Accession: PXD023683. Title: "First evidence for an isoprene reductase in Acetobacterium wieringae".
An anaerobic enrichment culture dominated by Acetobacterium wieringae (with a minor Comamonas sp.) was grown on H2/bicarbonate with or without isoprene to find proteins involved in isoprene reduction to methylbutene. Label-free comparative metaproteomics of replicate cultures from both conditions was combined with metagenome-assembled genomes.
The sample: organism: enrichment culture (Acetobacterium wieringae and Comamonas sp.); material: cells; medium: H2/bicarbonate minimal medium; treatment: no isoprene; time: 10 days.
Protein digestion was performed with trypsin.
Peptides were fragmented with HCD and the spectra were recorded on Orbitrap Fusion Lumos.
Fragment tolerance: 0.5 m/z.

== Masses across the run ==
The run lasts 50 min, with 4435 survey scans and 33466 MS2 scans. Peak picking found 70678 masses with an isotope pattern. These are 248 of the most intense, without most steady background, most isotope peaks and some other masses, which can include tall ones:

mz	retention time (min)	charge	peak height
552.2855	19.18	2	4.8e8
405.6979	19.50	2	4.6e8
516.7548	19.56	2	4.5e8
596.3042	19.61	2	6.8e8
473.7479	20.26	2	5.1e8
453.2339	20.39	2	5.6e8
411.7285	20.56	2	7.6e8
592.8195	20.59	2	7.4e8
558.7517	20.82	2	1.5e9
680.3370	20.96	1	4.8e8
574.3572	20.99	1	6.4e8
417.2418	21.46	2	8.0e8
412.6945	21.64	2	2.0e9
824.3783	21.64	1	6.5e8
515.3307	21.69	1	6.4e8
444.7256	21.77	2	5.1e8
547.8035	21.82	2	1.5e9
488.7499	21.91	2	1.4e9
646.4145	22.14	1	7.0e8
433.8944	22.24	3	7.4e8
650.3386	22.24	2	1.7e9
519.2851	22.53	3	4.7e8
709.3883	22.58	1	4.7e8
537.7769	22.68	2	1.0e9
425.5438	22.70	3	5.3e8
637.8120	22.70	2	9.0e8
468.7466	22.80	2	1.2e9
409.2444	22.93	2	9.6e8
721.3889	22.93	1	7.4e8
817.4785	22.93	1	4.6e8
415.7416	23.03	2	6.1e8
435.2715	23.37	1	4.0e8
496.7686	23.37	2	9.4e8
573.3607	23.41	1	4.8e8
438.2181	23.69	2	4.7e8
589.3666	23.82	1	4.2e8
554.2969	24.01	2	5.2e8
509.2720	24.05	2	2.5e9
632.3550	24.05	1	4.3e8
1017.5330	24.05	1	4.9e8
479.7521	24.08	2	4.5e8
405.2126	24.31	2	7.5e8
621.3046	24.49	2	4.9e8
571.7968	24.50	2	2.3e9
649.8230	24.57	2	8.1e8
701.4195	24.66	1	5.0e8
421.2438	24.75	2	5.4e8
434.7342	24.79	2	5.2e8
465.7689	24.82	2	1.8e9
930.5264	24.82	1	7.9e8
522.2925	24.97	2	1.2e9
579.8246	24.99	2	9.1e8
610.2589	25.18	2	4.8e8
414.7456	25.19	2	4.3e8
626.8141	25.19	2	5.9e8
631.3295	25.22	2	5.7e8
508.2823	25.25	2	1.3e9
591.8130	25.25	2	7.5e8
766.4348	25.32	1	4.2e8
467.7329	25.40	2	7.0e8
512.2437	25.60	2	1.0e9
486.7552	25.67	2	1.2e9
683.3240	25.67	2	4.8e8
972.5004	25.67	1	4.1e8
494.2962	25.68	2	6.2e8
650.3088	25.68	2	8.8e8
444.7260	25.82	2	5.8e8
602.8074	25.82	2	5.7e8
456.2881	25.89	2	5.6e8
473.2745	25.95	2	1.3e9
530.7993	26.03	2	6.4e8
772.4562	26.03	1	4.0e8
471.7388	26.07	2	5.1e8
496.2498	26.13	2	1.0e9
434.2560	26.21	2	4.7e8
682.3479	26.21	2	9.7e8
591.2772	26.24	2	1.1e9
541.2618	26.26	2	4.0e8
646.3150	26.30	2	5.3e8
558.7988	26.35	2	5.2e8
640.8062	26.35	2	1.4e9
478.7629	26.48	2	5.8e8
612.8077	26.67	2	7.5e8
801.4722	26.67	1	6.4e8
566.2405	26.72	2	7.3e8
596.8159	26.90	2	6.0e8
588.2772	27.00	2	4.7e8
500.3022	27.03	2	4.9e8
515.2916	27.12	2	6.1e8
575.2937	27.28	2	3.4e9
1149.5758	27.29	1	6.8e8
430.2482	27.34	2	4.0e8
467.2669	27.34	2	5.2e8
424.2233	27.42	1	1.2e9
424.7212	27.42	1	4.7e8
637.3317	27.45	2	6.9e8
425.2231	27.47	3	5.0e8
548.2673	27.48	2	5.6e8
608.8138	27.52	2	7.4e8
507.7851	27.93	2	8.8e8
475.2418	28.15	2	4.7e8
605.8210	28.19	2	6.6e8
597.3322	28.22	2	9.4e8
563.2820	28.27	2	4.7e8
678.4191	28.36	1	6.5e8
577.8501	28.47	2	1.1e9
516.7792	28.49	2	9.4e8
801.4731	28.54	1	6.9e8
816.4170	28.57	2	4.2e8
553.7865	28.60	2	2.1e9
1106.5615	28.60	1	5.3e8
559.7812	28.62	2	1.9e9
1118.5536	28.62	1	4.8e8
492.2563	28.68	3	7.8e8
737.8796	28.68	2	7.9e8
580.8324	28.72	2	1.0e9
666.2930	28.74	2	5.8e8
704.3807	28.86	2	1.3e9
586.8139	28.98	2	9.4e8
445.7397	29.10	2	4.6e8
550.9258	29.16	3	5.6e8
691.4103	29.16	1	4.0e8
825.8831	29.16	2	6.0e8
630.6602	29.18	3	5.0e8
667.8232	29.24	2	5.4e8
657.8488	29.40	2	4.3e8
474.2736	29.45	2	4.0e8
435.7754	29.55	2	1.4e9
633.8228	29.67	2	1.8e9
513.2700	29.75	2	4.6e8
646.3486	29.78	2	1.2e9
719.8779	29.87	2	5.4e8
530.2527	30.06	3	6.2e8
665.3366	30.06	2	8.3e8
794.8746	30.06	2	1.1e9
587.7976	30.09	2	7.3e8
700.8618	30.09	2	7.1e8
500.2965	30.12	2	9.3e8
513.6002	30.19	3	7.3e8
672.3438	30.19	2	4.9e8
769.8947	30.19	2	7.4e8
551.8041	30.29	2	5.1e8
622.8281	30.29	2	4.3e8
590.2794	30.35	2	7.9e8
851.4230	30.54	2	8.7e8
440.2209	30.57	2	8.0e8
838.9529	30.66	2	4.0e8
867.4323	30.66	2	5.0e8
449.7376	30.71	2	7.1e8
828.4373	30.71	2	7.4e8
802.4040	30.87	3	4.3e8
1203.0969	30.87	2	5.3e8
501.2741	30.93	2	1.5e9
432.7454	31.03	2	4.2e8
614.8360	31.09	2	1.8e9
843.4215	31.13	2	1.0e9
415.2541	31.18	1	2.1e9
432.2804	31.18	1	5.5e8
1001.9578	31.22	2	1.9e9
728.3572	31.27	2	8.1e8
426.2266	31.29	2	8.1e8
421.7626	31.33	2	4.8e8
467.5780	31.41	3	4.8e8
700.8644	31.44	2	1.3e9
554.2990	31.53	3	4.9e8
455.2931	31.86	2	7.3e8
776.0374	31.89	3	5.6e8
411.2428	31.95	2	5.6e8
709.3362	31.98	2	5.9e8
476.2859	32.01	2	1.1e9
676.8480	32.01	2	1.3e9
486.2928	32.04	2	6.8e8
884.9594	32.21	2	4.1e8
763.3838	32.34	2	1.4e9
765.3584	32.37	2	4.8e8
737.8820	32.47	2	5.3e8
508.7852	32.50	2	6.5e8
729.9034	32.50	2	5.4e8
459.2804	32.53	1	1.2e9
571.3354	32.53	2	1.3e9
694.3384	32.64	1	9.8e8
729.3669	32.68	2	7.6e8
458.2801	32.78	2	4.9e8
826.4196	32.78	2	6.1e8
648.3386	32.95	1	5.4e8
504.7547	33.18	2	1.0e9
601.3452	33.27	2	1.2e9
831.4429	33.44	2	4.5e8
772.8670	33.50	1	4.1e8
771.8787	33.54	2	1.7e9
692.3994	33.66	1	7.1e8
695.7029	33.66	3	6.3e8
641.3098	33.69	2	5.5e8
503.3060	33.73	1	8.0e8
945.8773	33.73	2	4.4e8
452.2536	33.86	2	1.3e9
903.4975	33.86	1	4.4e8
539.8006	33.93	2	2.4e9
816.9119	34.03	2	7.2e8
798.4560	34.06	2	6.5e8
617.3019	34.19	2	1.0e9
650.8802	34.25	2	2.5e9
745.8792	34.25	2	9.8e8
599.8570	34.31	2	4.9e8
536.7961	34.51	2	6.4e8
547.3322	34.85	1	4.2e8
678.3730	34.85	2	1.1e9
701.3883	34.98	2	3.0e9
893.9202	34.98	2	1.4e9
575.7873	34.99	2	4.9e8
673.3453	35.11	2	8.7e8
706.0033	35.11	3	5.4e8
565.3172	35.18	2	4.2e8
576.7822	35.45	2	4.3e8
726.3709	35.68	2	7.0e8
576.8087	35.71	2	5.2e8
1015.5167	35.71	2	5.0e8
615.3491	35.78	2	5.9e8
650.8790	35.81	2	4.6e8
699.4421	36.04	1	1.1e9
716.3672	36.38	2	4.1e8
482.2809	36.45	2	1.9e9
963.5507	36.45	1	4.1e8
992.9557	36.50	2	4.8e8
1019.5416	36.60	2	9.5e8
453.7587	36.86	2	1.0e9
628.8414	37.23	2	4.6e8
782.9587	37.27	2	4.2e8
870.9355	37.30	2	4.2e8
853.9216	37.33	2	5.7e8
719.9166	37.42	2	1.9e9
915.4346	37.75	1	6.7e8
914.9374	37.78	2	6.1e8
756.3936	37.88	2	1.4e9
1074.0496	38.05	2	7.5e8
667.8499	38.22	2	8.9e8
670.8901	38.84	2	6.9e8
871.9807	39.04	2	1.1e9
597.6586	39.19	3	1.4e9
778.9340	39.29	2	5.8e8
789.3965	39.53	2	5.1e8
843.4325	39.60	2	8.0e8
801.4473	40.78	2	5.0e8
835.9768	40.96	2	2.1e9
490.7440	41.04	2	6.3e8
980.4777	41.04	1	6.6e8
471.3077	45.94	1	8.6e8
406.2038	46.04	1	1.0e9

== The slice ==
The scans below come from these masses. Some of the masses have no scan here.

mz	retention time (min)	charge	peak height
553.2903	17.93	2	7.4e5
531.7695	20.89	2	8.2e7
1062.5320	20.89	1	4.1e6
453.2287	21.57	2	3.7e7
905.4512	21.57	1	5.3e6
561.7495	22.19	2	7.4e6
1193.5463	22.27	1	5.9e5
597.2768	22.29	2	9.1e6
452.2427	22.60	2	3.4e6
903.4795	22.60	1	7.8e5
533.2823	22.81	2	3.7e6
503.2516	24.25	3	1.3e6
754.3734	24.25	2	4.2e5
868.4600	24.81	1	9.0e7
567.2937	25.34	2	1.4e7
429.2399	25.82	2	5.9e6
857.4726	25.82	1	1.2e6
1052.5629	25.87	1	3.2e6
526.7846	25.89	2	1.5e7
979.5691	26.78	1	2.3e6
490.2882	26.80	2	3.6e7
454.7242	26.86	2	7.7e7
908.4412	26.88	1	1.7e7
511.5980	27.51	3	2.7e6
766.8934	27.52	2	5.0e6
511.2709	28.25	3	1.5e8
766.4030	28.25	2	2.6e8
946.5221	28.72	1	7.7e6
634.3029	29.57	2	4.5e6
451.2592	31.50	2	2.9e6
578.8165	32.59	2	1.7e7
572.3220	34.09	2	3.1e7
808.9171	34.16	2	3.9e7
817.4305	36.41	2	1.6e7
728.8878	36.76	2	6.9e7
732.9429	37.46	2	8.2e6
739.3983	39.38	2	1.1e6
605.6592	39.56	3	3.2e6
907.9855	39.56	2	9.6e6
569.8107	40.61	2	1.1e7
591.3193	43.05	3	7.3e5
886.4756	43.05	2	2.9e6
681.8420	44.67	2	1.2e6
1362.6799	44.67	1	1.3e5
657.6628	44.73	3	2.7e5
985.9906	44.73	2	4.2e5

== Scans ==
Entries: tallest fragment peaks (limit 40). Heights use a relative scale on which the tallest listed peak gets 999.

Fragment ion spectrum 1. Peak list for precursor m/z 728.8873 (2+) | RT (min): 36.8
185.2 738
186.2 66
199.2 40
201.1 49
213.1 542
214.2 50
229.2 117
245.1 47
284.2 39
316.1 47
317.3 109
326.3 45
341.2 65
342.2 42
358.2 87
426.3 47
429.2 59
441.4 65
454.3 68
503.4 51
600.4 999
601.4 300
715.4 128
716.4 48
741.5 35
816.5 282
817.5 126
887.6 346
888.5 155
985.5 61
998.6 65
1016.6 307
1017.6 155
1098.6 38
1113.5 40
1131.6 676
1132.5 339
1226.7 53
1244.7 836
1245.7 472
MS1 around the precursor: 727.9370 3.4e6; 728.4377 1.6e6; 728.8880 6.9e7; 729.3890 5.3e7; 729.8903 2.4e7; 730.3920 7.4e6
Best hit: VILDEATDPWGIK
Assignment confidence: high
Fragment matches: y_3 = 317.3, y_4 = 503.4, y_5 = 600.4, y_6 = 715.4, y_6(2+) = 358.2, y_7 = 816.5, y_8 = 887.6, y_9 = 1016.6, y_10 = 1131.6, y_11 = 1244.7, b_2 = 213.1, b_3 = 326.3, b_4 = 441.4, y_9-H2O = 998.6, y_10-H2O = 1113.5, y_11-H2O = 1226.7, a_2 = 185.2, y_5 13C = 601.4, y_6 13C = 716.4, y_7 13C = 817.5, y_8 13C = 888.5, y_9 13C = 1017.6, y_10 13C = 1132.5, y_11 13C = 1245.7

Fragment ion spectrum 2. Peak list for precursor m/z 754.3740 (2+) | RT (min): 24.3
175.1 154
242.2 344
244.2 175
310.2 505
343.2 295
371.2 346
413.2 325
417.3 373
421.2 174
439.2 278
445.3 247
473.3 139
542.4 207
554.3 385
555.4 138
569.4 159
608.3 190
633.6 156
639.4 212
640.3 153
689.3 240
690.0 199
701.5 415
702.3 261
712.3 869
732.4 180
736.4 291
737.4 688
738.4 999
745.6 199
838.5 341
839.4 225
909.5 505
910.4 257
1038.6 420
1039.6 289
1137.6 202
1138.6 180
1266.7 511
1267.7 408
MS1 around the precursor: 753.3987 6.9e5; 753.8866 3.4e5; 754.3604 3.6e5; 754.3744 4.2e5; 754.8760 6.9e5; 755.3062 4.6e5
Best hit: IQEVEAHFHGQGR
Assignment confidence: high
Fragment matches: y_1 = 175.1, y_4 = 417.3, y_5 = 554.3, y_6 = 701.5, y_7 = 838.5, y_8 = 909.5, y_9 = 1038.6, y_10 = 1137.6, y_10(2+) = 569.4, y_11 = 1266.7, b_2 = 242.2, b_3 = 371.2, a_3 or y_3-NH3 = 343.2, prec-H2O(2+) = 745.6, y_5 13C = 555.4, y_7 13C = 839.4, y_8 13C = 910.4, y_9 13C = 1039.6, y_10 13C = 1138.6, y_11 13C = 1267.7

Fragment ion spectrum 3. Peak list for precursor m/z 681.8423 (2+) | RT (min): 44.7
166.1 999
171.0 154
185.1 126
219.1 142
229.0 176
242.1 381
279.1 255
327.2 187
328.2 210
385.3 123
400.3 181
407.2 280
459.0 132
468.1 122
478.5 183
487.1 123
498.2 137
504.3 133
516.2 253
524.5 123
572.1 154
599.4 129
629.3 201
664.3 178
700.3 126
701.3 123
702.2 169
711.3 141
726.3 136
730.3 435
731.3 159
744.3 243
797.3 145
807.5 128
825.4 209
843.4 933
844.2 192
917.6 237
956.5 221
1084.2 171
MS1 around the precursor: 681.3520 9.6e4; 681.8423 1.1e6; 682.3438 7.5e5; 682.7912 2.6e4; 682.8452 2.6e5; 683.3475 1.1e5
Best hit: IDVDEN[Deamidated]GVIAGLF
Assignment confidence: fairly high
Fragment matches: y_1 = 166.1, y_2 = 279.1, y_4 = 407.2, b_2 = 229.0, b_3 = 328.2, b_5 = 572.1, b_7 = 744.3, b_8 = 843.4, b_9 = 956.5, b_7-H2O = 726.3, b_8-H2O = 825.4

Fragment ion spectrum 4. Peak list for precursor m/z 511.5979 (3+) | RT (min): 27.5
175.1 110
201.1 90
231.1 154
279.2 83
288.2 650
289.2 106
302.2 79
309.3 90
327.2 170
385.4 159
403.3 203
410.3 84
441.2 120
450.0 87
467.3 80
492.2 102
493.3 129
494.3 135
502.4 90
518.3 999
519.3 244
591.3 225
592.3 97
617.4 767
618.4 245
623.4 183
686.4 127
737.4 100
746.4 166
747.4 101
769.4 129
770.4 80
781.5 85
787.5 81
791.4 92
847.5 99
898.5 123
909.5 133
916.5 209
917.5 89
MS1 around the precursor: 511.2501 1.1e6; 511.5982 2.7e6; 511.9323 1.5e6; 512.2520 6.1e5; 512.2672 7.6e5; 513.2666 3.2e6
Best hit: VKDLTETEVN[Deamidated]DLR
Assignment confidence: high
Fragment matches: y_1 = 175.1, y_2 = 288.2, y_3 = 403.3, y_4 = 518.3, y_5 = 617.4, y_5(2+) = 309.3, y_6 = 746.4, y_7 = 847.5, b_5(2+) = 279.2, b_6 = 686.4, b_7 = 787.5, b_8 = 916.5, b_11(2+) = 623.4, b_7-H2O = 769.4, b_8-H2O = 898.5, b_8-H2O(2+) = 450.0, y_4 13C = 519.3, y_5 13C = 618.4, y_6 13C = 747.4, b_7-H2O 13C = 770.4, b_8 13C = 917.5

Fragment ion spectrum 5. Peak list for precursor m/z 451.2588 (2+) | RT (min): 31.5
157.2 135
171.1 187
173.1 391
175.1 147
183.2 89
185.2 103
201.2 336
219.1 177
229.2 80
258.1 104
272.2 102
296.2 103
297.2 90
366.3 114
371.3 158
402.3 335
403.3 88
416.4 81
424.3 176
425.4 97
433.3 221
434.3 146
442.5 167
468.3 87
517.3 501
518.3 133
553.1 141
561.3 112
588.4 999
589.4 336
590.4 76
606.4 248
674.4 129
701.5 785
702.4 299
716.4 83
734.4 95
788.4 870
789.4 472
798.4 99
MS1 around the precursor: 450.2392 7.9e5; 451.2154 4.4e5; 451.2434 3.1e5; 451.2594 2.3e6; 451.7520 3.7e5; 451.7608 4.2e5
Best hit: LSLADINR
Assignment confidence: high
Fragment matches: y_1 = 175.1, y_3 = 402.3, y_4 = 517.3, y_5 = 588.4, y_6 = 701.5, y_7 = 788.4, b_2 = 201.2, y_1-H2O = 157.2, y_2-NH3 = 272.2, b_2-H2O = 183.2, b_3-H2O = 296.2, a_2 = 173.1, prec-H2O(2+) = 442.5, y_3 13C = 403.3, y_4 13C = 518.3, y_5 13C = 589.4, y_6 13C = 702.4, y_7 13C = 789.4

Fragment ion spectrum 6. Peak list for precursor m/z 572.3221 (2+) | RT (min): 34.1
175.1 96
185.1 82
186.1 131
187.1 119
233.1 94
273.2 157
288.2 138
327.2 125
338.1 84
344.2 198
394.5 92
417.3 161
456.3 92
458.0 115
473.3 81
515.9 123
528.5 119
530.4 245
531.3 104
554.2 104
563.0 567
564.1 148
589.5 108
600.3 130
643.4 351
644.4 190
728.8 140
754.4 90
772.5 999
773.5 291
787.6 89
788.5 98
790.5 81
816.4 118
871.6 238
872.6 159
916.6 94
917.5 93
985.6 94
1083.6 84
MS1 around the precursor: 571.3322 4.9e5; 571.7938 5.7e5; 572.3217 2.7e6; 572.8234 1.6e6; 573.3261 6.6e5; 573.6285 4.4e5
Best hit: ASNVELLEIR
Assignment confidence: high
Fragment matches: y_1 = 175.1, y_2 = 288.2, y_3 = 417.3, y_4 = 530.4, y_5 = 643.4, y_6 = 772.5, y_7 = 871.6, y_8 = 985.6, b_3 = 273.2, a_4 = 344.2, a_5 = 473.3, prec-H2O(2+) = 563.0, y_4 13C = 531.3, y_5 13C = 644.4, y_6 13C = 773.5, y_7 13C = 872.6

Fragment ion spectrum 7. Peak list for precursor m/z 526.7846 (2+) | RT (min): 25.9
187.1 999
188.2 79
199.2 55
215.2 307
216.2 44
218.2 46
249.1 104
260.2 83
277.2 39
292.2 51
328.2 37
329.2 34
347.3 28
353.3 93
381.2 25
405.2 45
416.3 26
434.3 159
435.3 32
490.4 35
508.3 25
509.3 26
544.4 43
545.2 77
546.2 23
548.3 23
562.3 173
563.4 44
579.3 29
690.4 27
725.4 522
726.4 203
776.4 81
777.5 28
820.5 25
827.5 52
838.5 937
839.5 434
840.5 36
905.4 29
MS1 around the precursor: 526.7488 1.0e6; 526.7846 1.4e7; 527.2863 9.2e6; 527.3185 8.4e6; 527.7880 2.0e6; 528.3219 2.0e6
Best hit: TIIYQSEAK
Assignment confidence: high
Fragment matches: y_2 = 218.2, y_3 = 347.3, y_4 = 434.3, y_5 = 562.3, y_6 = 725.4, y_7 = 838.5, b_2 = 215.2, b_3 = 328.2, y_4-H2O = 416.3, y_5-H2O = 544.4, y_5-NH3 = 545.2, y_7-H2O = 820.5, a_2 = 187.1, y_4 13C = 435.3, y_5-NH3 13C = 546.2, y_5 13C = 563.4, y_6 13C = 726.4, y_7 13C = 839.5

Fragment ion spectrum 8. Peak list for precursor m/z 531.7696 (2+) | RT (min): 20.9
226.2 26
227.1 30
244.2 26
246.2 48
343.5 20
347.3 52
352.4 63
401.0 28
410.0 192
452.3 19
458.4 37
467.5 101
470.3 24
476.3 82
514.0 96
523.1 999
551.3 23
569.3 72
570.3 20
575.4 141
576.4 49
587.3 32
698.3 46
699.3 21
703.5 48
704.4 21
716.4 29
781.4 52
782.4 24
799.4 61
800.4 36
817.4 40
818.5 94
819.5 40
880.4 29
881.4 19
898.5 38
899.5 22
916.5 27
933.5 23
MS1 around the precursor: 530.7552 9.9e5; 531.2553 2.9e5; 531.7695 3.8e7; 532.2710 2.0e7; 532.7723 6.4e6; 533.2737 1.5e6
Best hit: EDDKVETVK
Assignment confidence: high
Fragment matches: y_2 = 246.2, y_3 = 347.3, y_4 = 476.3, y_5 = 575.4, y_6 = 703.5, y_6(2+) = 352.4, y_7 = 818.5, y_7(2+) = 410.0, y_8 = 933.5, y_8(2+) = 467.5, b_5 = 587.3, b_6 = 716.4, b_7 = 817.4, b_2-H2O = 227.1, b_4-H2O = 470.3, b_5-H2O = 569.3, b_6-H2O = 698.3, b_7-H2O = 799.4, b_8-H2O = 898.5, prec-H2O(2+) = 523.1, y_5 13C = 576.4, y_6 13C = 704.4, y_7 13C = 819.5

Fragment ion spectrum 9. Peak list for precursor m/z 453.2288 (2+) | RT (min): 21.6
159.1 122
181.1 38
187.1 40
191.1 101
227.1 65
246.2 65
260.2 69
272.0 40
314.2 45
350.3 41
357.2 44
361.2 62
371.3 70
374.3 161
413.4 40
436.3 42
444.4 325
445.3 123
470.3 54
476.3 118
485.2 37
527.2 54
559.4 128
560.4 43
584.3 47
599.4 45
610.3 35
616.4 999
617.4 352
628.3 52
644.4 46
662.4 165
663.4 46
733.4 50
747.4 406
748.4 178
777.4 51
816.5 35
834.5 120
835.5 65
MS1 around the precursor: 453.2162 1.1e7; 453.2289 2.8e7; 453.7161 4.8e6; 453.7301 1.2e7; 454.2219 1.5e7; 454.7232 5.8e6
Best hit: ASMGNAQVK
Assignment confidence: high
Fragment matches: y_2 = 246.2, y_4 = 445.3, y_5 = 559.4, y_6 = 616.4, y_7 = 747.4, y_8 = 834.5, b_2 = 159.1, y_3-NH3 = 357.2, y_6-NH3 = 599.4, y_8-H2O = 816.5, y_3 or y_7(2+) = 374.3, prec-H2O(2+) = 444.4, y_5 13C = 560.4, y_6 13C = 617.4, y_7 13C = 748.4, y_8 13C = 835.5

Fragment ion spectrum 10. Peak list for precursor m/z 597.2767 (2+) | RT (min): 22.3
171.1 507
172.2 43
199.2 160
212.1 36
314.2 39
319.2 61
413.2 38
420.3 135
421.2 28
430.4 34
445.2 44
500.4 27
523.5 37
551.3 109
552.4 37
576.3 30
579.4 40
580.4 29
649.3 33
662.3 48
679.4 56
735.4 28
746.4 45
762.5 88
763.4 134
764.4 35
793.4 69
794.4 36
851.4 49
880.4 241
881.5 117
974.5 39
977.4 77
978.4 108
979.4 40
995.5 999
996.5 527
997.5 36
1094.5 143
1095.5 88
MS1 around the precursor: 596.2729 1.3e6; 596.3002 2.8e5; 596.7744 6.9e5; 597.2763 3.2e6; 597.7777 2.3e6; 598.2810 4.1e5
Best hit: VVDSNQMTGDK
Assignment confidence: high
Fragment matches: y_3 = 319.2, y_4 = 420.3, y_5 = 551.3, y_6 = 679.4, y_7 = 793.4, y_8 = 880.4, y_9 = 995.5, y_10 = 1094.5, b_2 = 199.2, b_3 = 314.2, y_6-NH3 = 662.3, y_9-H2O = 977.4, y_9-NH3 = 978.4, a_2 = 171.1, a_7 = 746.4, y_4 13C = 421.2, y_5 13C = 552.4, y_7 13C = 794.4, y_8 13C = 881.5, y_9-NH3 13C = 979.4, y_9 13C = 996.5, y_10 13C = 1095.5

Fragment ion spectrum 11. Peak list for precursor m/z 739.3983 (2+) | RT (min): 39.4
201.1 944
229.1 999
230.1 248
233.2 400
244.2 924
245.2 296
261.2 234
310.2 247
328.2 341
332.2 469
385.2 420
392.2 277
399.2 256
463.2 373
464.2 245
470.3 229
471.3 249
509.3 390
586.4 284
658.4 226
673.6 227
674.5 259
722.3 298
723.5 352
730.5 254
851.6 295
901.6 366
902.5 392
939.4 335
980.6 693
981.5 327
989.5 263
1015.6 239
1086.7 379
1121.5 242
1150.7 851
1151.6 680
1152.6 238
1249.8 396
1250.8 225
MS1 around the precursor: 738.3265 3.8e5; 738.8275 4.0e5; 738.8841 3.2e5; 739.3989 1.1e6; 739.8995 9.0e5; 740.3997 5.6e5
Best hit: DLVGIEQTLAQYK
Assignment confidence: high
Fragment matches: y_4 = 509.3, y_6 = 723.5, y_7 = 851.6, y_8 = 980.6, y_10 = 1150.7, y_11 = 1249.8, b_2 = 229.1, b_3 = 328.2, b_4 = 385.2, a_2 = 201.1, a_5 = 470.3, y_2 or b_3-H2O = 310.2, prec-H2O(2+) = 730.5, y_8 13C = 981.5, y_10 13C = 1151.6, y_11 13C = 1250.8

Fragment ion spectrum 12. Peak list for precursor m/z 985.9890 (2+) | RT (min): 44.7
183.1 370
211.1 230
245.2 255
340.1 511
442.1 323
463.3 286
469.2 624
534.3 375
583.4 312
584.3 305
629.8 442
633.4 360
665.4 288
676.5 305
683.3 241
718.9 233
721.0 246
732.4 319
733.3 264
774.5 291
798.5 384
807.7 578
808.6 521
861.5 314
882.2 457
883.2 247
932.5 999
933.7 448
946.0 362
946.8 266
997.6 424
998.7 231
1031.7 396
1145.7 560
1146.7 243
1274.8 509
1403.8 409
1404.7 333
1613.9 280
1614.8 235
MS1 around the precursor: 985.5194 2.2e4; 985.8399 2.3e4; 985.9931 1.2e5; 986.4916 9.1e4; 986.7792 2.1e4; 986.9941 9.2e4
Best hit: EDLPLEENVAEVVANAMK
Assignment confidence: high
Fragment matches: y_4 = 463.3, y_5 = 534.3, y_6 = 633.4, y_7 = 732.4, y_8 = 861.5, y_9 = 932.5, y_10 = 1031.7, y_11 = 1145.7, y_12 = 1274.8, y_13 = 1403.8, y_15 = 1613.9, y_15(2+) = 807.7, b_2 = 245.2, b_3-H2O = 340.1, y_9 13C = 933.7, y_11 13C = 1146.7, y_13 13C = 1404.7, y_15 13C = 1614.8

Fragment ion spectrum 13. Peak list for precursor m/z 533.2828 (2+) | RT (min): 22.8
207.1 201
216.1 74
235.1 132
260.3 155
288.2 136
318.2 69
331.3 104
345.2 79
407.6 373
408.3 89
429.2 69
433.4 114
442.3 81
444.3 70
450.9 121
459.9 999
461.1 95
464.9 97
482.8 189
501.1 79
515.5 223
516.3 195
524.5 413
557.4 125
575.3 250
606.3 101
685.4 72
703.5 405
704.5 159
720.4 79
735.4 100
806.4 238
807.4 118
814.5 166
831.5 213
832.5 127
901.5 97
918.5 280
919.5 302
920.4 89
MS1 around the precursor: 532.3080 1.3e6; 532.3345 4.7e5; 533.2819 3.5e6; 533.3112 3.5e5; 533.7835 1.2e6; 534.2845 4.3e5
Best hit: FSQKDEALK
Assignment confidence: high
Fragment matches: y_2 = 260.3, y_3 = 331.3, y_5 = 575.3, y_5(2+) = 288.2, y_6 = 703.5, y_7 = 831.5, y_8 = 918.5, y_8(2+) = 459.9, b_2 = 235.1, b_5 = 606.3, b_6 = 735.4, b_7 = 806.4, b_8 = 919.5, y_4-H2O = 442.3, y_5-H2O = 557.4, y_6-H2O = 685.4, y_7-NH3 = 814.5, b_3-H2O = 345.2, a_2 = 207.1, b_8-H2O or y_8-NH3 = 901.5, prec-H2O(2+) = 524.5, y_6 13C = 704.5, b_7 13C = 807.4, y_7 13C = 832.5, b_8 13C = 920.4

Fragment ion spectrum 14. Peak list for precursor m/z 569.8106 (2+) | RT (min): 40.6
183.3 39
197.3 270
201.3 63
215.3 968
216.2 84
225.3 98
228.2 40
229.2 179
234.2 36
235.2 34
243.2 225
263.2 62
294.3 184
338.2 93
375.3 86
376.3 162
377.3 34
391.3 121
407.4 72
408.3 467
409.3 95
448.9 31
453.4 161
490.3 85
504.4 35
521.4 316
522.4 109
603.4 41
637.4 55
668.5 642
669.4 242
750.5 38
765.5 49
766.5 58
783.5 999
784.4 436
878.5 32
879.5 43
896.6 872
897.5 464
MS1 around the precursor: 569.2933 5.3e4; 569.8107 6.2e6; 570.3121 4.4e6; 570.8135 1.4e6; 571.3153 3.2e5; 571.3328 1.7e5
Best hit: EILDFINFK
Assignment confidence: high
Fragment matches: y_2 = 294.3, y_3 = 408.3, y_4 = 521.4, y_5 = 668.5, y_6 = 783.5, y_7 = 896.6, y_7(2+) = 448.9, b_2 = 243.2, y_3-NH3 = 391.3, y_4-NH3 = 504.4, y_6-H2O = 765.5, y_6-NH3 = 766.5, y_7-H2O = 878.5, y_7-NH3 = 879.5, b_2-H2O = 225.3, b_3-H2O = 338.2, b_4-H2O = 453.4, a_2 = 215.3, y_3 13C = 409.3, y_4 13C = 522.4, y_5 13C = 669.4, y_6 13C = 784.4, y_7 13C = 897.5

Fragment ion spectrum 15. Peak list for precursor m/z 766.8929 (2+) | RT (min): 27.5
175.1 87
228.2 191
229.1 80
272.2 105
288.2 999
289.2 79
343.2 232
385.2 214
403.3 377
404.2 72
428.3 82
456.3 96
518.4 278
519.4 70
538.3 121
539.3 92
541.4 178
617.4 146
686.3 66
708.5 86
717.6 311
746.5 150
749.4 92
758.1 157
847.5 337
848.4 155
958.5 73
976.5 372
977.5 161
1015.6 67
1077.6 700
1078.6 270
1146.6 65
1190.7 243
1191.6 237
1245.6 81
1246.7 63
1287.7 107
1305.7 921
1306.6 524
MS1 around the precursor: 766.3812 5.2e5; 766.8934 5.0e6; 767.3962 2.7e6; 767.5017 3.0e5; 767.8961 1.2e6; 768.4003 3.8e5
Same neutral mass as scan 4, at another charge and at about the same time. The peaks in common include that scan's b_6, y_1, y_2, y_3, y_4, y_5, y_6 and y_7.
Best hit: VKDLTETEVN[Deamidated]DLR
Assignment confidence: high
Fragment matches: y_1 = 175.1, y_2 = 288.2, y_3 = 403.3, y_4 = 518.4, y_5 = 617.4, y_6 = 746.5, y_7 = 847.5, y_8 = 976.5, y_9 = 1077.6, y_10 = 1190.7, y_11 = 1305.7, y_12(2+) = 717.6, b_2 = 228.2, b_3 = 343.2, b_4 = 456.3, b_6 = 686.3, b_9 = 1015.6, b_11 = 1245.6, y_3-H2O = 385.2, y_8-H2O = 958.5, y_11-H2O = 1287.7, y_12-H2O(2+) = 708.5, a_4 = 428.3, prec-H2O(2+) = 758.1, y_3 13C = 404.2, y_4 13C = 519.4, y_7 13C = 848.4, y_8 13C = 977.5, y_9 13C = 1078.6, b_11 13C = 1246.7, y_11 13C = 1306.6

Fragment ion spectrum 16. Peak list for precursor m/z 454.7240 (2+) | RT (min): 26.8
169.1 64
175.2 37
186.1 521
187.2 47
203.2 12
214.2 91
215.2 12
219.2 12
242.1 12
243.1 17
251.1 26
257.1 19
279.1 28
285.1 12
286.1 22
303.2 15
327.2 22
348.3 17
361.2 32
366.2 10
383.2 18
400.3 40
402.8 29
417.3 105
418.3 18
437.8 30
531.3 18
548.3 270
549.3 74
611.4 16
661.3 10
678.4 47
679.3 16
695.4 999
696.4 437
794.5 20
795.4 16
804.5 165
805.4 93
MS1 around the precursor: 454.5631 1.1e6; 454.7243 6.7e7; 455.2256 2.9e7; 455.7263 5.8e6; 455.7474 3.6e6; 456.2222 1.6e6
Best hit: NVFMNQR
Assignment confidence: high
Fragment matches: y_1 = 175.2, y_2 = 303.2, y_3 = 417.3, y_4 = 548.3, y_5 = 695.4, y_6 = 794.5, b_2 = 214.2, b_3 = 361.2, y_2-NH3 = 286.1, y_3-NH3 = 400.3, y_5-NH3 = 678.4, a_2 = 186.1, y_3 13C = 418.3, y_4 13C = 549.3, y_5-NH3 13C = 679.3, y_5 13C = 696.4

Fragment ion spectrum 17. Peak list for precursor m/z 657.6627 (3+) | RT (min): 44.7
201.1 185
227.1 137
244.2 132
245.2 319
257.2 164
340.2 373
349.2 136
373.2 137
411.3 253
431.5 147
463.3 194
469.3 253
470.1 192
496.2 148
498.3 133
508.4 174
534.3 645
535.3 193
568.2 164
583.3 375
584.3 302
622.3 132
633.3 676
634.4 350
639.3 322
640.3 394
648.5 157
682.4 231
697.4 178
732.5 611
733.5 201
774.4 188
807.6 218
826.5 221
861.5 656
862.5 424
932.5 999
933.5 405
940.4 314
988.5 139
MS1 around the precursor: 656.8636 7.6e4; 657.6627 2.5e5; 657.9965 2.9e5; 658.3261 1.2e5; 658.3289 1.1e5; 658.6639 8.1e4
Same neutral mass as scan 12, at another charge and at about the same time. Recurring here: scan 12's b_2, y_4, y_5, y_6, y_7, y_8, y_9 and y_15(2+).
Best hit: EDLPLEENVAEVVANAMK
Assignment confidence: high
Fragment matches: y_3 = 349.2, y_4 = 463.3, y_5 = 534.3, y_6 = 633.3, y_7 = 732.5, y_8 = 861.5, y_8(2+) = 431.5, y_9 = 932.5, y_15(2+) = 807.6, b_2 = 245.2, b_5 = 568.2, b_6 = 697.4, b_7 = 826.5, b_8 = 940.4, b_2-H2O = 227.1, b_3-H2O = 340.2, y_5 13C = 535.3, y_6 13C = 634.4, y_7 13C = 733.5, y_8 13C = 862.5, y_9 13C = 933.5

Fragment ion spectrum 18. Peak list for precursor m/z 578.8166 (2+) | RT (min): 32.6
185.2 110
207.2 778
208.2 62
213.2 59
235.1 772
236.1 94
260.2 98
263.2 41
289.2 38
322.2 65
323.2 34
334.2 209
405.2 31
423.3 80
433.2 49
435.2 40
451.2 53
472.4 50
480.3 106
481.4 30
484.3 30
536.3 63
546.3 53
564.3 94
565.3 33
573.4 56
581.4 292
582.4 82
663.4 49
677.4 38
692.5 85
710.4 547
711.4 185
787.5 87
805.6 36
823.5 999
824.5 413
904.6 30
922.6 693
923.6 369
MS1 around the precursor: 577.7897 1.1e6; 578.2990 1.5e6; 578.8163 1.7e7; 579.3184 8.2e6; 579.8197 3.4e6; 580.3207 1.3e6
Best hit: AYVLETGYIK
Assignment confidence: high
Fragment matches: y_2 = 260.2, y_3 = 423.3, y_4 = 480.3, y_5 = 581.4, y_6 = 710.4, y_7 = 823.5, y_8 = 922.6, b_2 = 235.1, b_3 = 334.2, b_6 = 677.4, y_3-H2O = 405.2, y_5-NH3 = 564.3, y_6-H2O = 692.5, y_7-H2O = 805.6, y_8-H2O = 904.6, a_2 = 207.2, y_4 13C = 481.4, y_5-NH3 13C = 565.3, y_5 13C = 582.4, y_6 13C = 711.4, y_7 13C = 824.5, y_8 13C = 923.6

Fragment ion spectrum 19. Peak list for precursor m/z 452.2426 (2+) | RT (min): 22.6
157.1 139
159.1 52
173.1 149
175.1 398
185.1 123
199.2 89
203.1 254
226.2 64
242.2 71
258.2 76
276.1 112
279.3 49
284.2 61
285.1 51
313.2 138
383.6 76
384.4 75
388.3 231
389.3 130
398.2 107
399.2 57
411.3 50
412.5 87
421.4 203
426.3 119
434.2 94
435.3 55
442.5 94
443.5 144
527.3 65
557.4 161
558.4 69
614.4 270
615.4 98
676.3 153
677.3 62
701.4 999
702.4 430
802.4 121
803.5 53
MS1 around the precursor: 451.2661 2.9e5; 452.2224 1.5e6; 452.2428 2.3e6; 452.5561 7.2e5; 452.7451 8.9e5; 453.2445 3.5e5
Best hit: TTSGPAIEK
Assignment confidence: fairly high
Fragment matches: y_2 = 276.1, y_3 = 389.3, y_5 = 557.4, y_5(2+) = 279.3, y_6 = 614.4, y_7 = 701.4, y_8 = 802.4, b_2 = 203.1, y_2-H2O = 258.2, b_2-H2O = 185.1, b_5-H2O = 426.3, a_2 = 175.1, prec-H2O(2+) = 443.5, y_5 13C = 558.4, y_6 13C = 615.4, y_7 13C = 702.4, y_8 13C = 803.5

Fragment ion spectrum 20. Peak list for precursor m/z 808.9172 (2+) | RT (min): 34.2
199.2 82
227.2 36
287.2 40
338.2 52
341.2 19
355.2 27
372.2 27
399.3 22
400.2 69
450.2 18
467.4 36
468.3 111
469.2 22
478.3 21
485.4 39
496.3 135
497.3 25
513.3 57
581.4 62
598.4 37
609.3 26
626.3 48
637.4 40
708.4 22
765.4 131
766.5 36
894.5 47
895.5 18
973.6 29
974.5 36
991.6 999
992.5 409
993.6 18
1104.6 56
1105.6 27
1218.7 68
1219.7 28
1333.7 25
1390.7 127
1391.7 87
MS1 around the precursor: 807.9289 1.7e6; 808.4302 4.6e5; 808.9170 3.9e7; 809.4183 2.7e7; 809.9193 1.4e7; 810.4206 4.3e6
Best hit: LLGDNLPEGAGIEYR
Assignment confidence: high
Fragment matches: y_2 = 338.2, y_3 = 467.4, y_5 = 637.4, y_6 = 708.4, y_7 = 765.4, y_8 = 894.5, y_9 = 991.6, y_10 = 1104.6, y_11 = 1218.7, y_12 = 1333.7, y_13 = 1390.7, b_2 = 227.2, b_4 = 399.3, b_5 = 513.3, b_6 = 626.3, y_3-NH3 = 450.2, y_9-H2O = 973.6, y_9-NH3 = 974.5, b_6-NH3 = 609.3, a_2 = 199.2, a_5 = 485.4, a_6 = 598.4, b_5-NH3 or y_9(2+) = 496.3, y_7 13C = 766.5, y_8 13C = 895.5, y_9 13C = 992.5, y_10 13C = 1105.6, y_11 13C = 1219.7, y_13 13C = 1391.7

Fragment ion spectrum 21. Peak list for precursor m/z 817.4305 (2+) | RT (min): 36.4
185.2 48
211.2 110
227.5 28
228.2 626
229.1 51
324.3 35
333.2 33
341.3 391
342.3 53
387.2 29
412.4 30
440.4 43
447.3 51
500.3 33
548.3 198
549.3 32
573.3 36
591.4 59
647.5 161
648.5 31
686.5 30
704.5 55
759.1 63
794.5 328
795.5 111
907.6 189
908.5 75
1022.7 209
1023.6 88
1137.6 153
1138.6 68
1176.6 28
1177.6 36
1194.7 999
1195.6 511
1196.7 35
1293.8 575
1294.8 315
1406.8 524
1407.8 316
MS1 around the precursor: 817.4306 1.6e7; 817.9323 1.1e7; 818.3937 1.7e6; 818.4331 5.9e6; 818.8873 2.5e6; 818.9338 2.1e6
Best hit: VQLVGDDIFVTNTGR
Assignment confidence: high
Fragment matches: y_3 = 333.2, y_4 = 447.3, y_5 = 548.3, y_6 = 647.5, y_7 = 794.5, y_8 = 907.6, y_9 = 1022.7, y_10 = 1137.6, y_11 = 1194.7, y_12 = 1293.8, y_13 = 1406.8, b_2 = 228.2, b_3 = 341.3, b_4 = 440.4, y_11-H2O = 1176.6, y_11-NH3 = 1177.6, y_14-H2O(2+) = 759.1, b_2-NH3 = 211.2, b_3-NH3 = 324.3, a_4 = 412.4, y_5 13C = 549.3, y_6 13C = 648.5, y_7 13C = 795.5, y_8 13C = 908.5, y_9 13C = 1023.6, y_10 13C = 1138.6, y_11 13C = 1195.6, y_12 13C = 1294.8, y_13 13C = 1407.8

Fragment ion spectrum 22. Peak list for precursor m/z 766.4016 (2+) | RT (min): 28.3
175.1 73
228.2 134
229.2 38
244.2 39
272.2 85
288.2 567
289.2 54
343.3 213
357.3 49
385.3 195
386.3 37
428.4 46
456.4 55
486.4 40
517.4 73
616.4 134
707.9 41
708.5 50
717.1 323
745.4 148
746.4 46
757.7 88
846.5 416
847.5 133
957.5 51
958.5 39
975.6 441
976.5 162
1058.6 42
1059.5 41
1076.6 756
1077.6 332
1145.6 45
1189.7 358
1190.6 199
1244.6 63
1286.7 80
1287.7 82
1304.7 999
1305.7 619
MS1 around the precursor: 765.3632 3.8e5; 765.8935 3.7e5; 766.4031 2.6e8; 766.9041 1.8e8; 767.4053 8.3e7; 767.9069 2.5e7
Relative to scan 15, the neutral mass is about 0.98 Da lighter. Recurring here: scan 15's b_2, b_3, b_4, y_1, y_2 and y_12(2+).
Best hit: VKDLTETEVNDLR
Assignment confidence: high
Fragment matches: y_1 = 175.1, y_2 = 288.2, y_4 = 517.4, y_5 = 616.4, y_6 = 745.4, y_7 = 846.5, y_8 = 975.6, y_9 = 1076.6, y_10 = 1189.7, y_11 = 1304.7, y_12(2+) = 717.1, b_2 = 228.2, b_3 = 343.3, b_4 = 456.4, b_11 = 1244.6, y_3-H2O = 385.3, y_8-H2O = 957.5, y_9-H2O = 1058.6, y_11-H2O = 1286.7, y_11-NH3 = 1287.7, a_4 = 428.4, prec-H2O(2+) = 757.7, y_6 13C = 746.4, y_7 13C = 847.5, y_8 13C = 976.5, y_9 13C = 1077.6, y_10 13C = 1190.6, y_11 13C = 1305.7

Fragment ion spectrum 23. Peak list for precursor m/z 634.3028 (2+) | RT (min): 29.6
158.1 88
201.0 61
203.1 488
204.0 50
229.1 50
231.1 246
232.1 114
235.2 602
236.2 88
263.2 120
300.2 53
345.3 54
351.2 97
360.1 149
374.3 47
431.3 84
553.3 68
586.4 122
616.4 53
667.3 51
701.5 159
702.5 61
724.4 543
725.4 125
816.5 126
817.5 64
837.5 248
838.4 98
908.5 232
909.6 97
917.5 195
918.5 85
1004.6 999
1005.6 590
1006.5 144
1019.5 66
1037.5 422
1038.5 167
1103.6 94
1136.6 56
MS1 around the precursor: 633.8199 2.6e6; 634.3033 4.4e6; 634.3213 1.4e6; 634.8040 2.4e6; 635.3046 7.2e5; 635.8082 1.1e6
Best hit: MVEAIGNSDGFK
Assignment confidence: high
Fragment matches: y_3 = 351.2, y_5 = 553.3, y_6 = 667.3, y_7 = 724.4, y_8 = 837.5, y_9 = 908.5, y_10 = 1037.5, y_11 = 1136.6, b_2 = 231.1, b_3 = 360.1, b_4 = 431.3, b_9 = 917.5, y_10-H2O = 1019.5, b_11-H2O = 1103.6, a_2 = 203.1, y_7 13C = 725.4, y_8 13C = 838.4, y_9 13C = 909.6, b_9 13C = 918.5, y_10 13C = 1038.5

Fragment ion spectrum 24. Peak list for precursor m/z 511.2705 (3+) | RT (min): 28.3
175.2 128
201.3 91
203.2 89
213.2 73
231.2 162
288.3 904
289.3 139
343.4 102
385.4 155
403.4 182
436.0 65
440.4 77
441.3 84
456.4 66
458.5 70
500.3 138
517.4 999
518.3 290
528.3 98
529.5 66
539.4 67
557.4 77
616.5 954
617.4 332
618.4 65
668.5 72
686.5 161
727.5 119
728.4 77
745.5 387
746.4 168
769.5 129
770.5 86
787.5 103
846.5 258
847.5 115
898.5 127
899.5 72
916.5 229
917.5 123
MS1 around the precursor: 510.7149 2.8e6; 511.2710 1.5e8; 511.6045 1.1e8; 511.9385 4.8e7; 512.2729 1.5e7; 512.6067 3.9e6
The same neutral mass as scan 22, at another charge and at about the same time. The peaks in common include that scan's b_3, b_4, y_1, y_2, y_4, y_5, y_6 and y_7.
Best hit: VKDLTETEVNDLR
Assignment confidence: high
Fragment matches: y_1 = 175.2, y_2 = 288.3, y_3 = 403.4, y_4 = 517.4, y_5 = 616.5, y_6 = 745.5, y_7 = 846.5, b_3 = 343.4, b_4 = 456.4, b_5 = 557.4, b_6 = 686.5, b_7 = 787.5, b_8 = 916.5, y_4-NH3 = 500.3, y_6-H2O = 727.5, b_5-H2O = 539.4, b_6-H2O = 668.5, b_7-H2O = 769.5, b_8-H2O = 898.5, b_7-H2O(2+) or y_3-H2O = 385.4, y_4 13C = 518.3, y_5 13C = 617.4, y_6 13C = 746.4, y_7 13C = 847.5, b_8 13C = 917.5

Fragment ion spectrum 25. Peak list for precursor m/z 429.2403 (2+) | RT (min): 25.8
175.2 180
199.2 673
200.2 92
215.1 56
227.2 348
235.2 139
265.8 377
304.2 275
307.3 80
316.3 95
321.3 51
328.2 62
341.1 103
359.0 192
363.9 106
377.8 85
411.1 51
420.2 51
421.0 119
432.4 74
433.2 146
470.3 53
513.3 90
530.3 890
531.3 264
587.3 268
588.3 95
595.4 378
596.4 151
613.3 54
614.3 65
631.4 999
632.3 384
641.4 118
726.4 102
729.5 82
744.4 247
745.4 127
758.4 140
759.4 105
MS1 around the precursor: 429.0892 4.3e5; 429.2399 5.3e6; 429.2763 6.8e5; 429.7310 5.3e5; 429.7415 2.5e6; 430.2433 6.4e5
Best hit: LLTPEER
Assignment confidence: high
Fragment matches: y_1 = 175.2, y_2 = 304.2, y_3 = 433.2, y_4 = 530.3, y_4(2+) = 265.8, y_5 = 631.4, y_5(2+) = 316.3, y_6 = 744.4, b_2 = 227.2, b_3 = 328.2, y_5-H2O = 613.3, y_5-NH3 = 614.3, y_6-H2O = 726.4, a_2 = 199.2, prec-H2O(2+) = 420.2, y_4 13C = 531.3, y_5 13C = 632.3, y_6 13C = 745.4

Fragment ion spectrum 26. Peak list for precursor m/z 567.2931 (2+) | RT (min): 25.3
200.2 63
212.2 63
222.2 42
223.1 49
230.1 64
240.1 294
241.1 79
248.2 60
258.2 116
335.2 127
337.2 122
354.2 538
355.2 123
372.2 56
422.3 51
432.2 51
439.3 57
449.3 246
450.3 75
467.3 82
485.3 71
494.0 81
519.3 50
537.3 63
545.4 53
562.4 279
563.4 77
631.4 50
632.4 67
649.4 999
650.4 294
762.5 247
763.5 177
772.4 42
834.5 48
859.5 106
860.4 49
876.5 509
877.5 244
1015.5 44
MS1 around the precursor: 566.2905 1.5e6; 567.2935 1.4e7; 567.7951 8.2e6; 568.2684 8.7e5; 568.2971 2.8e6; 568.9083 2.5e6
Best hit: EQNLSLNSTK
Assignment confidence: high
Fragment matches: y_2 = 248.2, y_3 = 335.2, y_4 = 449.3, y_5 = 562.4, y_6 = 649.4, y_7 = 762.5, y_8 = 876.5, b_2 = 258.2, b_3 = 372.2, b_4 = 485.3, y_4-NH3 = 432.2, y_5-NH3 = 545.4, y_6-H2O = 631.4, y_6-NH3 = 632.4, y_8-NH3 = 859.5, y_9-H2O(2+) = 494.0, b_2-H2O = 240.1, b_3-H2O = 354.2, b_4-H2O = 467.3, y_4 13C = 450.3, y_5 13C = 563.4, y_6 13C = 650.4, y_8-NH3 13C = 860.4, y_8 13C = 877.5

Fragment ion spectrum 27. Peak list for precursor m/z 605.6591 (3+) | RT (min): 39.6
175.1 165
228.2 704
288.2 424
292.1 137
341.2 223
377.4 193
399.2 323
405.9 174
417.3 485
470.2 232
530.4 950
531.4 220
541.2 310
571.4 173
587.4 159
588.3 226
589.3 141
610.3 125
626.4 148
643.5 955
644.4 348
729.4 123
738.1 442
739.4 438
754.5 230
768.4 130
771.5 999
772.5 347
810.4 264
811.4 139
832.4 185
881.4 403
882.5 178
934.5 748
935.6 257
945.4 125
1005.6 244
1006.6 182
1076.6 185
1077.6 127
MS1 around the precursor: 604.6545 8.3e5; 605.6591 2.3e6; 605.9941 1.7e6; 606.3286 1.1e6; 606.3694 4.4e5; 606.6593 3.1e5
Best hit: VQIPDGEAAYQILEIR
Assignment confidence: high
Fragment matches: y_1 = 175.1, y_2 = 288.2, y_3 = 417.3, y_4 = 530.4, y_5 = 643.5, y_6 = 771.5, y_7 = 934.5, y_8 = 1005.6, y_9 = 1076.6, y_13(2+) = 738.1, b_2 = 228.2, b_3 = 341.2, b_6 = 610.3, b_7 = 739.4, b_8 = 810.4, b_8(2+) = 405.9, b_9 = 881.4, y_5-NH3 = 626.4, y_6-NH3 = 754.5, y_13-NH3(2+) or y_13-H2O(2+) = 729.4, y_4 13C = 531.4, y_5 13C = 644.4, y_6 13C = 772.5, b_8 13C = 811.4, b_9 13C = 882.5, y_7 13C = 935.6, y_8 13C = 1006.6, y_9 13C = 1077.6

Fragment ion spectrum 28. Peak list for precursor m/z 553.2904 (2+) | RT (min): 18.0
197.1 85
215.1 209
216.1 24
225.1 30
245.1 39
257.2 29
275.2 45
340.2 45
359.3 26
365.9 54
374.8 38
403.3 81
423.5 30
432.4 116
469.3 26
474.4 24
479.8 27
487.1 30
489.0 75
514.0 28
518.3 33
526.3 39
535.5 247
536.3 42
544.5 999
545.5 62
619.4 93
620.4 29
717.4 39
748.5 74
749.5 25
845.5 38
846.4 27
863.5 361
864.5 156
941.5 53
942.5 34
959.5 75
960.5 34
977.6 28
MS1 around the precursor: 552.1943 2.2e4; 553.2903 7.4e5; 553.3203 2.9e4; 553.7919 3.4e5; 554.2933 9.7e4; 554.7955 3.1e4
Best hit: EIDETDKKK
Assignment confidence: high
Fragment matches: y_2 = 275.2, y_3 = 403.3, y_4 = 518.3, y_5 = 619.4, y_6 = 748.5, y_6(2+) = 374.8, y_7 = 863.5, y_7(2+) = 432.4, y_2-H2O = 257.2, y_7-H2O = 845.5, b_2-H2O = 225.1, b_3-H2O = 340.2, b_4-H2O = 469.3, b_8-H2O = 941.5, a_2 = 215.1, prec-H2O(2+) = 544.5, y_5 13C = 620.4, y_6 13C = 749.5, y_7 13C = 864.5

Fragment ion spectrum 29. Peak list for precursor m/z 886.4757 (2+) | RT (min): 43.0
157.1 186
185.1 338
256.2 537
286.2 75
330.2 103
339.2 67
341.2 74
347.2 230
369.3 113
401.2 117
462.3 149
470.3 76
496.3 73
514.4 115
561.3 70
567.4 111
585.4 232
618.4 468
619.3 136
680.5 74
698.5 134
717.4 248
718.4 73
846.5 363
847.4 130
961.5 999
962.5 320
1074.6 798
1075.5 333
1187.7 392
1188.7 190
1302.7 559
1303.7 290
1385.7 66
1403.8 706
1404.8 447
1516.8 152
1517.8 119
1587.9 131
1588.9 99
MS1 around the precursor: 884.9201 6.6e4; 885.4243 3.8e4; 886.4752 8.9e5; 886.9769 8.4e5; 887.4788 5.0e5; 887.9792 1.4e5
Best hit: AIALTDLIDEVGVDATR
Assignment confidence: high
Fragment matches: y_3 = 347.2, y_4 = 462.3, y_5 = 561.3, y_6 = 618.4, y_7 = 717.4, y_8 = 846.5, y_9 = 961.5, y_10 = 1074.6, y_11 = 1187.7, y_12 = 1302.7, y_13 = 1403.8, y_14 = 1516.8, y_15 = 1587.9, b_2 = 185.1, b_3 = 256.2, b_4 = 369.3, b_5 = 470.3, b_6 = 585.4, b_7 = 698.5, y_3-NH3 = 330.2, y_13-H2O = 1385.7, b_6-H2O = 567.4, b_7-H2O = 680.5, a_4 = 341.2, y_1-H2O or a_2 = 157.1, y_6 13C = 619.3, y_7 13C = 718.4, y_8 13C = 847.4, y_9 13C = 962.5, y_10 13C = 1075.5, y_11 13C = 1188.7, y_12 13C = 1303.7, y_13 13C = 1404.8, y_14 13C = 1517.8, y_15 13C = 1588.9

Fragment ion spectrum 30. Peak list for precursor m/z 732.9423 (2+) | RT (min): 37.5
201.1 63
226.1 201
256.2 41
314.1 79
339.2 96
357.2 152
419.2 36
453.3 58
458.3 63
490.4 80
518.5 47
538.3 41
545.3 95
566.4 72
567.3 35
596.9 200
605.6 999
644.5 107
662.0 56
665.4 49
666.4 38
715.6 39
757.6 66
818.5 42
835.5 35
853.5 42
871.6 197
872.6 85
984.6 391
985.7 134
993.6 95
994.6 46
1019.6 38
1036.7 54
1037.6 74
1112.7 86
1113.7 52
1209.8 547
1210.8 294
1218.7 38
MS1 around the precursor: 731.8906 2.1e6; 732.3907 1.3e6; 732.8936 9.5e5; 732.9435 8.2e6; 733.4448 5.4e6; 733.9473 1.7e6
Best hit: AAIPQLNIVSTPLK
Assignment confidence: high
Fragment matches: y_3 = 357.2, y_4 = 458.3, y_5 = 545.3, y_6 = 644.5, y_7 = 757.6, y_8 = 871.6, y_9 = 984.6, y_10 = 1112.7, y_11 = 1209.8, y_11(2+) = 605.6, y_12(2+) = 662.0, b_3 = 256.2, y_3-H2O = 339.2, y_8-H2O = 853.5, a_5 = 453.3, a_6 = 566.4, y_8 13C = 872.6, y_9 13C = 985.7, y_10 13C = 1113.7, y_11 13C = 1210.8

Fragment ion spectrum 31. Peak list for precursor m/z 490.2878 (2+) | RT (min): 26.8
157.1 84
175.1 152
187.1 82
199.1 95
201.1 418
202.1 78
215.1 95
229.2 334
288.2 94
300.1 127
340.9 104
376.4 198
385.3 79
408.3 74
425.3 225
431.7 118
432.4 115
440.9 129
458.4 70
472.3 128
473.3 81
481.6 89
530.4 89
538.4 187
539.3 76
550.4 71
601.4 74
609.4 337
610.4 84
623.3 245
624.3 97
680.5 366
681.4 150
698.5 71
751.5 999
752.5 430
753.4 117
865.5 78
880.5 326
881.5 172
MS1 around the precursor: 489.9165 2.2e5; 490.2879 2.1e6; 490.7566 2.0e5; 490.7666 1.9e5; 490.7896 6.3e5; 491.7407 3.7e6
Best hit: VEAAAIHIR
Assignment confidence: high
Fragment matches: y_1 = 175.1, y_2 = 288.2, y_3 = 425.3, y_4 = 538.4, y_5 = 609.4, y_6 = 680.5, y_6(2+) = 340.9, y_7 = 751.5, y_7(2+) = 376.4, y_8 = 880.5, y_8(2+) = 440.9, b_2 = 229.2, b_3 = 300.1, y_1-H2O = 157.1, y_3-NH3 = 408.3, a_2 = 201.1, prec-H2O(2+) = 481.6, y_4 13C = 539.3, y_5 13C = 610.4, y_6 13C = 681.4, y_7 13C = 752.5, y_8 13C = 881.5

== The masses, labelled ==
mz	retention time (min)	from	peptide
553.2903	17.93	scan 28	EIDETDKKK
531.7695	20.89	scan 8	EDDKVETVK
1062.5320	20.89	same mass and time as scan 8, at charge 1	EDDKVETVK
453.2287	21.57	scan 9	ASMGNAQVK
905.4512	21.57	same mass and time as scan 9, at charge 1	ASMGNAQVK
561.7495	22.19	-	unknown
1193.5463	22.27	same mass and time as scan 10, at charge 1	VVDSNQMTGDK
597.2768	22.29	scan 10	VVDSNQMTGDK
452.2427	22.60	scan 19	TTSGPAIEK
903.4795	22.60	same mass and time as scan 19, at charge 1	TTSGPAIEK
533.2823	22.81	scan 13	FSQKDEALK
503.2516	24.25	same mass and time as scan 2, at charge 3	IQEVEAHFHGQGR
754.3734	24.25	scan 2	IQEVEAHFHGQGR
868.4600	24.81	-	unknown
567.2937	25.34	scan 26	EQNLSLNSTK
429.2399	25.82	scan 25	LLTPEER
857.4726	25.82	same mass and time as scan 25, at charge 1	LLTPEER
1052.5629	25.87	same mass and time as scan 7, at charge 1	TIIYQSEAK
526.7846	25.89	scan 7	TIIYQSEAK
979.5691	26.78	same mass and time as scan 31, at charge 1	VEAAAIHIR
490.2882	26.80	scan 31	VEAAAIHIR
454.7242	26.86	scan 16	NVFMNQR
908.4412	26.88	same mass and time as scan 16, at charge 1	NVFMNQR
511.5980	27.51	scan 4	VKDLTETEVN[Deamidated]DLR
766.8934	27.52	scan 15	VKDLTETEVN[Deamidated]DLR
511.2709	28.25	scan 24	VKDLTETEVNDLR
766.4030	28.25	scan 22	VKDLTETEVNDLR
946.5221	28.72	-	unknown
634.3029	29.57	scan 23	MVEAIGNSDGFK
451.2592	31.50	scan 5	LSLADINR
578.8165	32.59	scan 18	AYVLETGYIK
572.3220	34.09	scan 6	ASNVELLEIR
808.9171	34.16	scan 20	LLGDNLPEGAGIEYR
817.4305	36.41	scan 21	VQLVGDDIFVTNTGR
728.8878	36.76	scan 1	VILDEATDPWGIK
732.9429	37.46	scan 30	AAIPQLNIVSTPLK
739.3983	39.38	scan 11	DLVGIEQTLAQYK
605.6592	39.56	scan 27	VQIPDGEAAYQILEIR
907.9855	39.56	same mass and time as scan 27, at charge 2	VQIPDGEAAYQILEIR
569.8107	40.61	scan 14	EILDFINFK
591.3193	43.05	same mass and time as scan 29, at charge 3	AIALTDLIDEVGVDATR
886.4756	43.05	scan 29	AIALTDLIDEVGVDATR
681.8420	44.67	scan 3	IDVDEN[Deamidated]GVIAGLF
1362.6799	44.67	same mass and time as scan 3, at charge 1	IDVDEN[Deamidated]GVIAGLF
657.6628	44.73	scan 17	EDLPLEENVAEVVANAMK
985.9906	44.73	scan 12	EDLPLEENVAEVVANAMK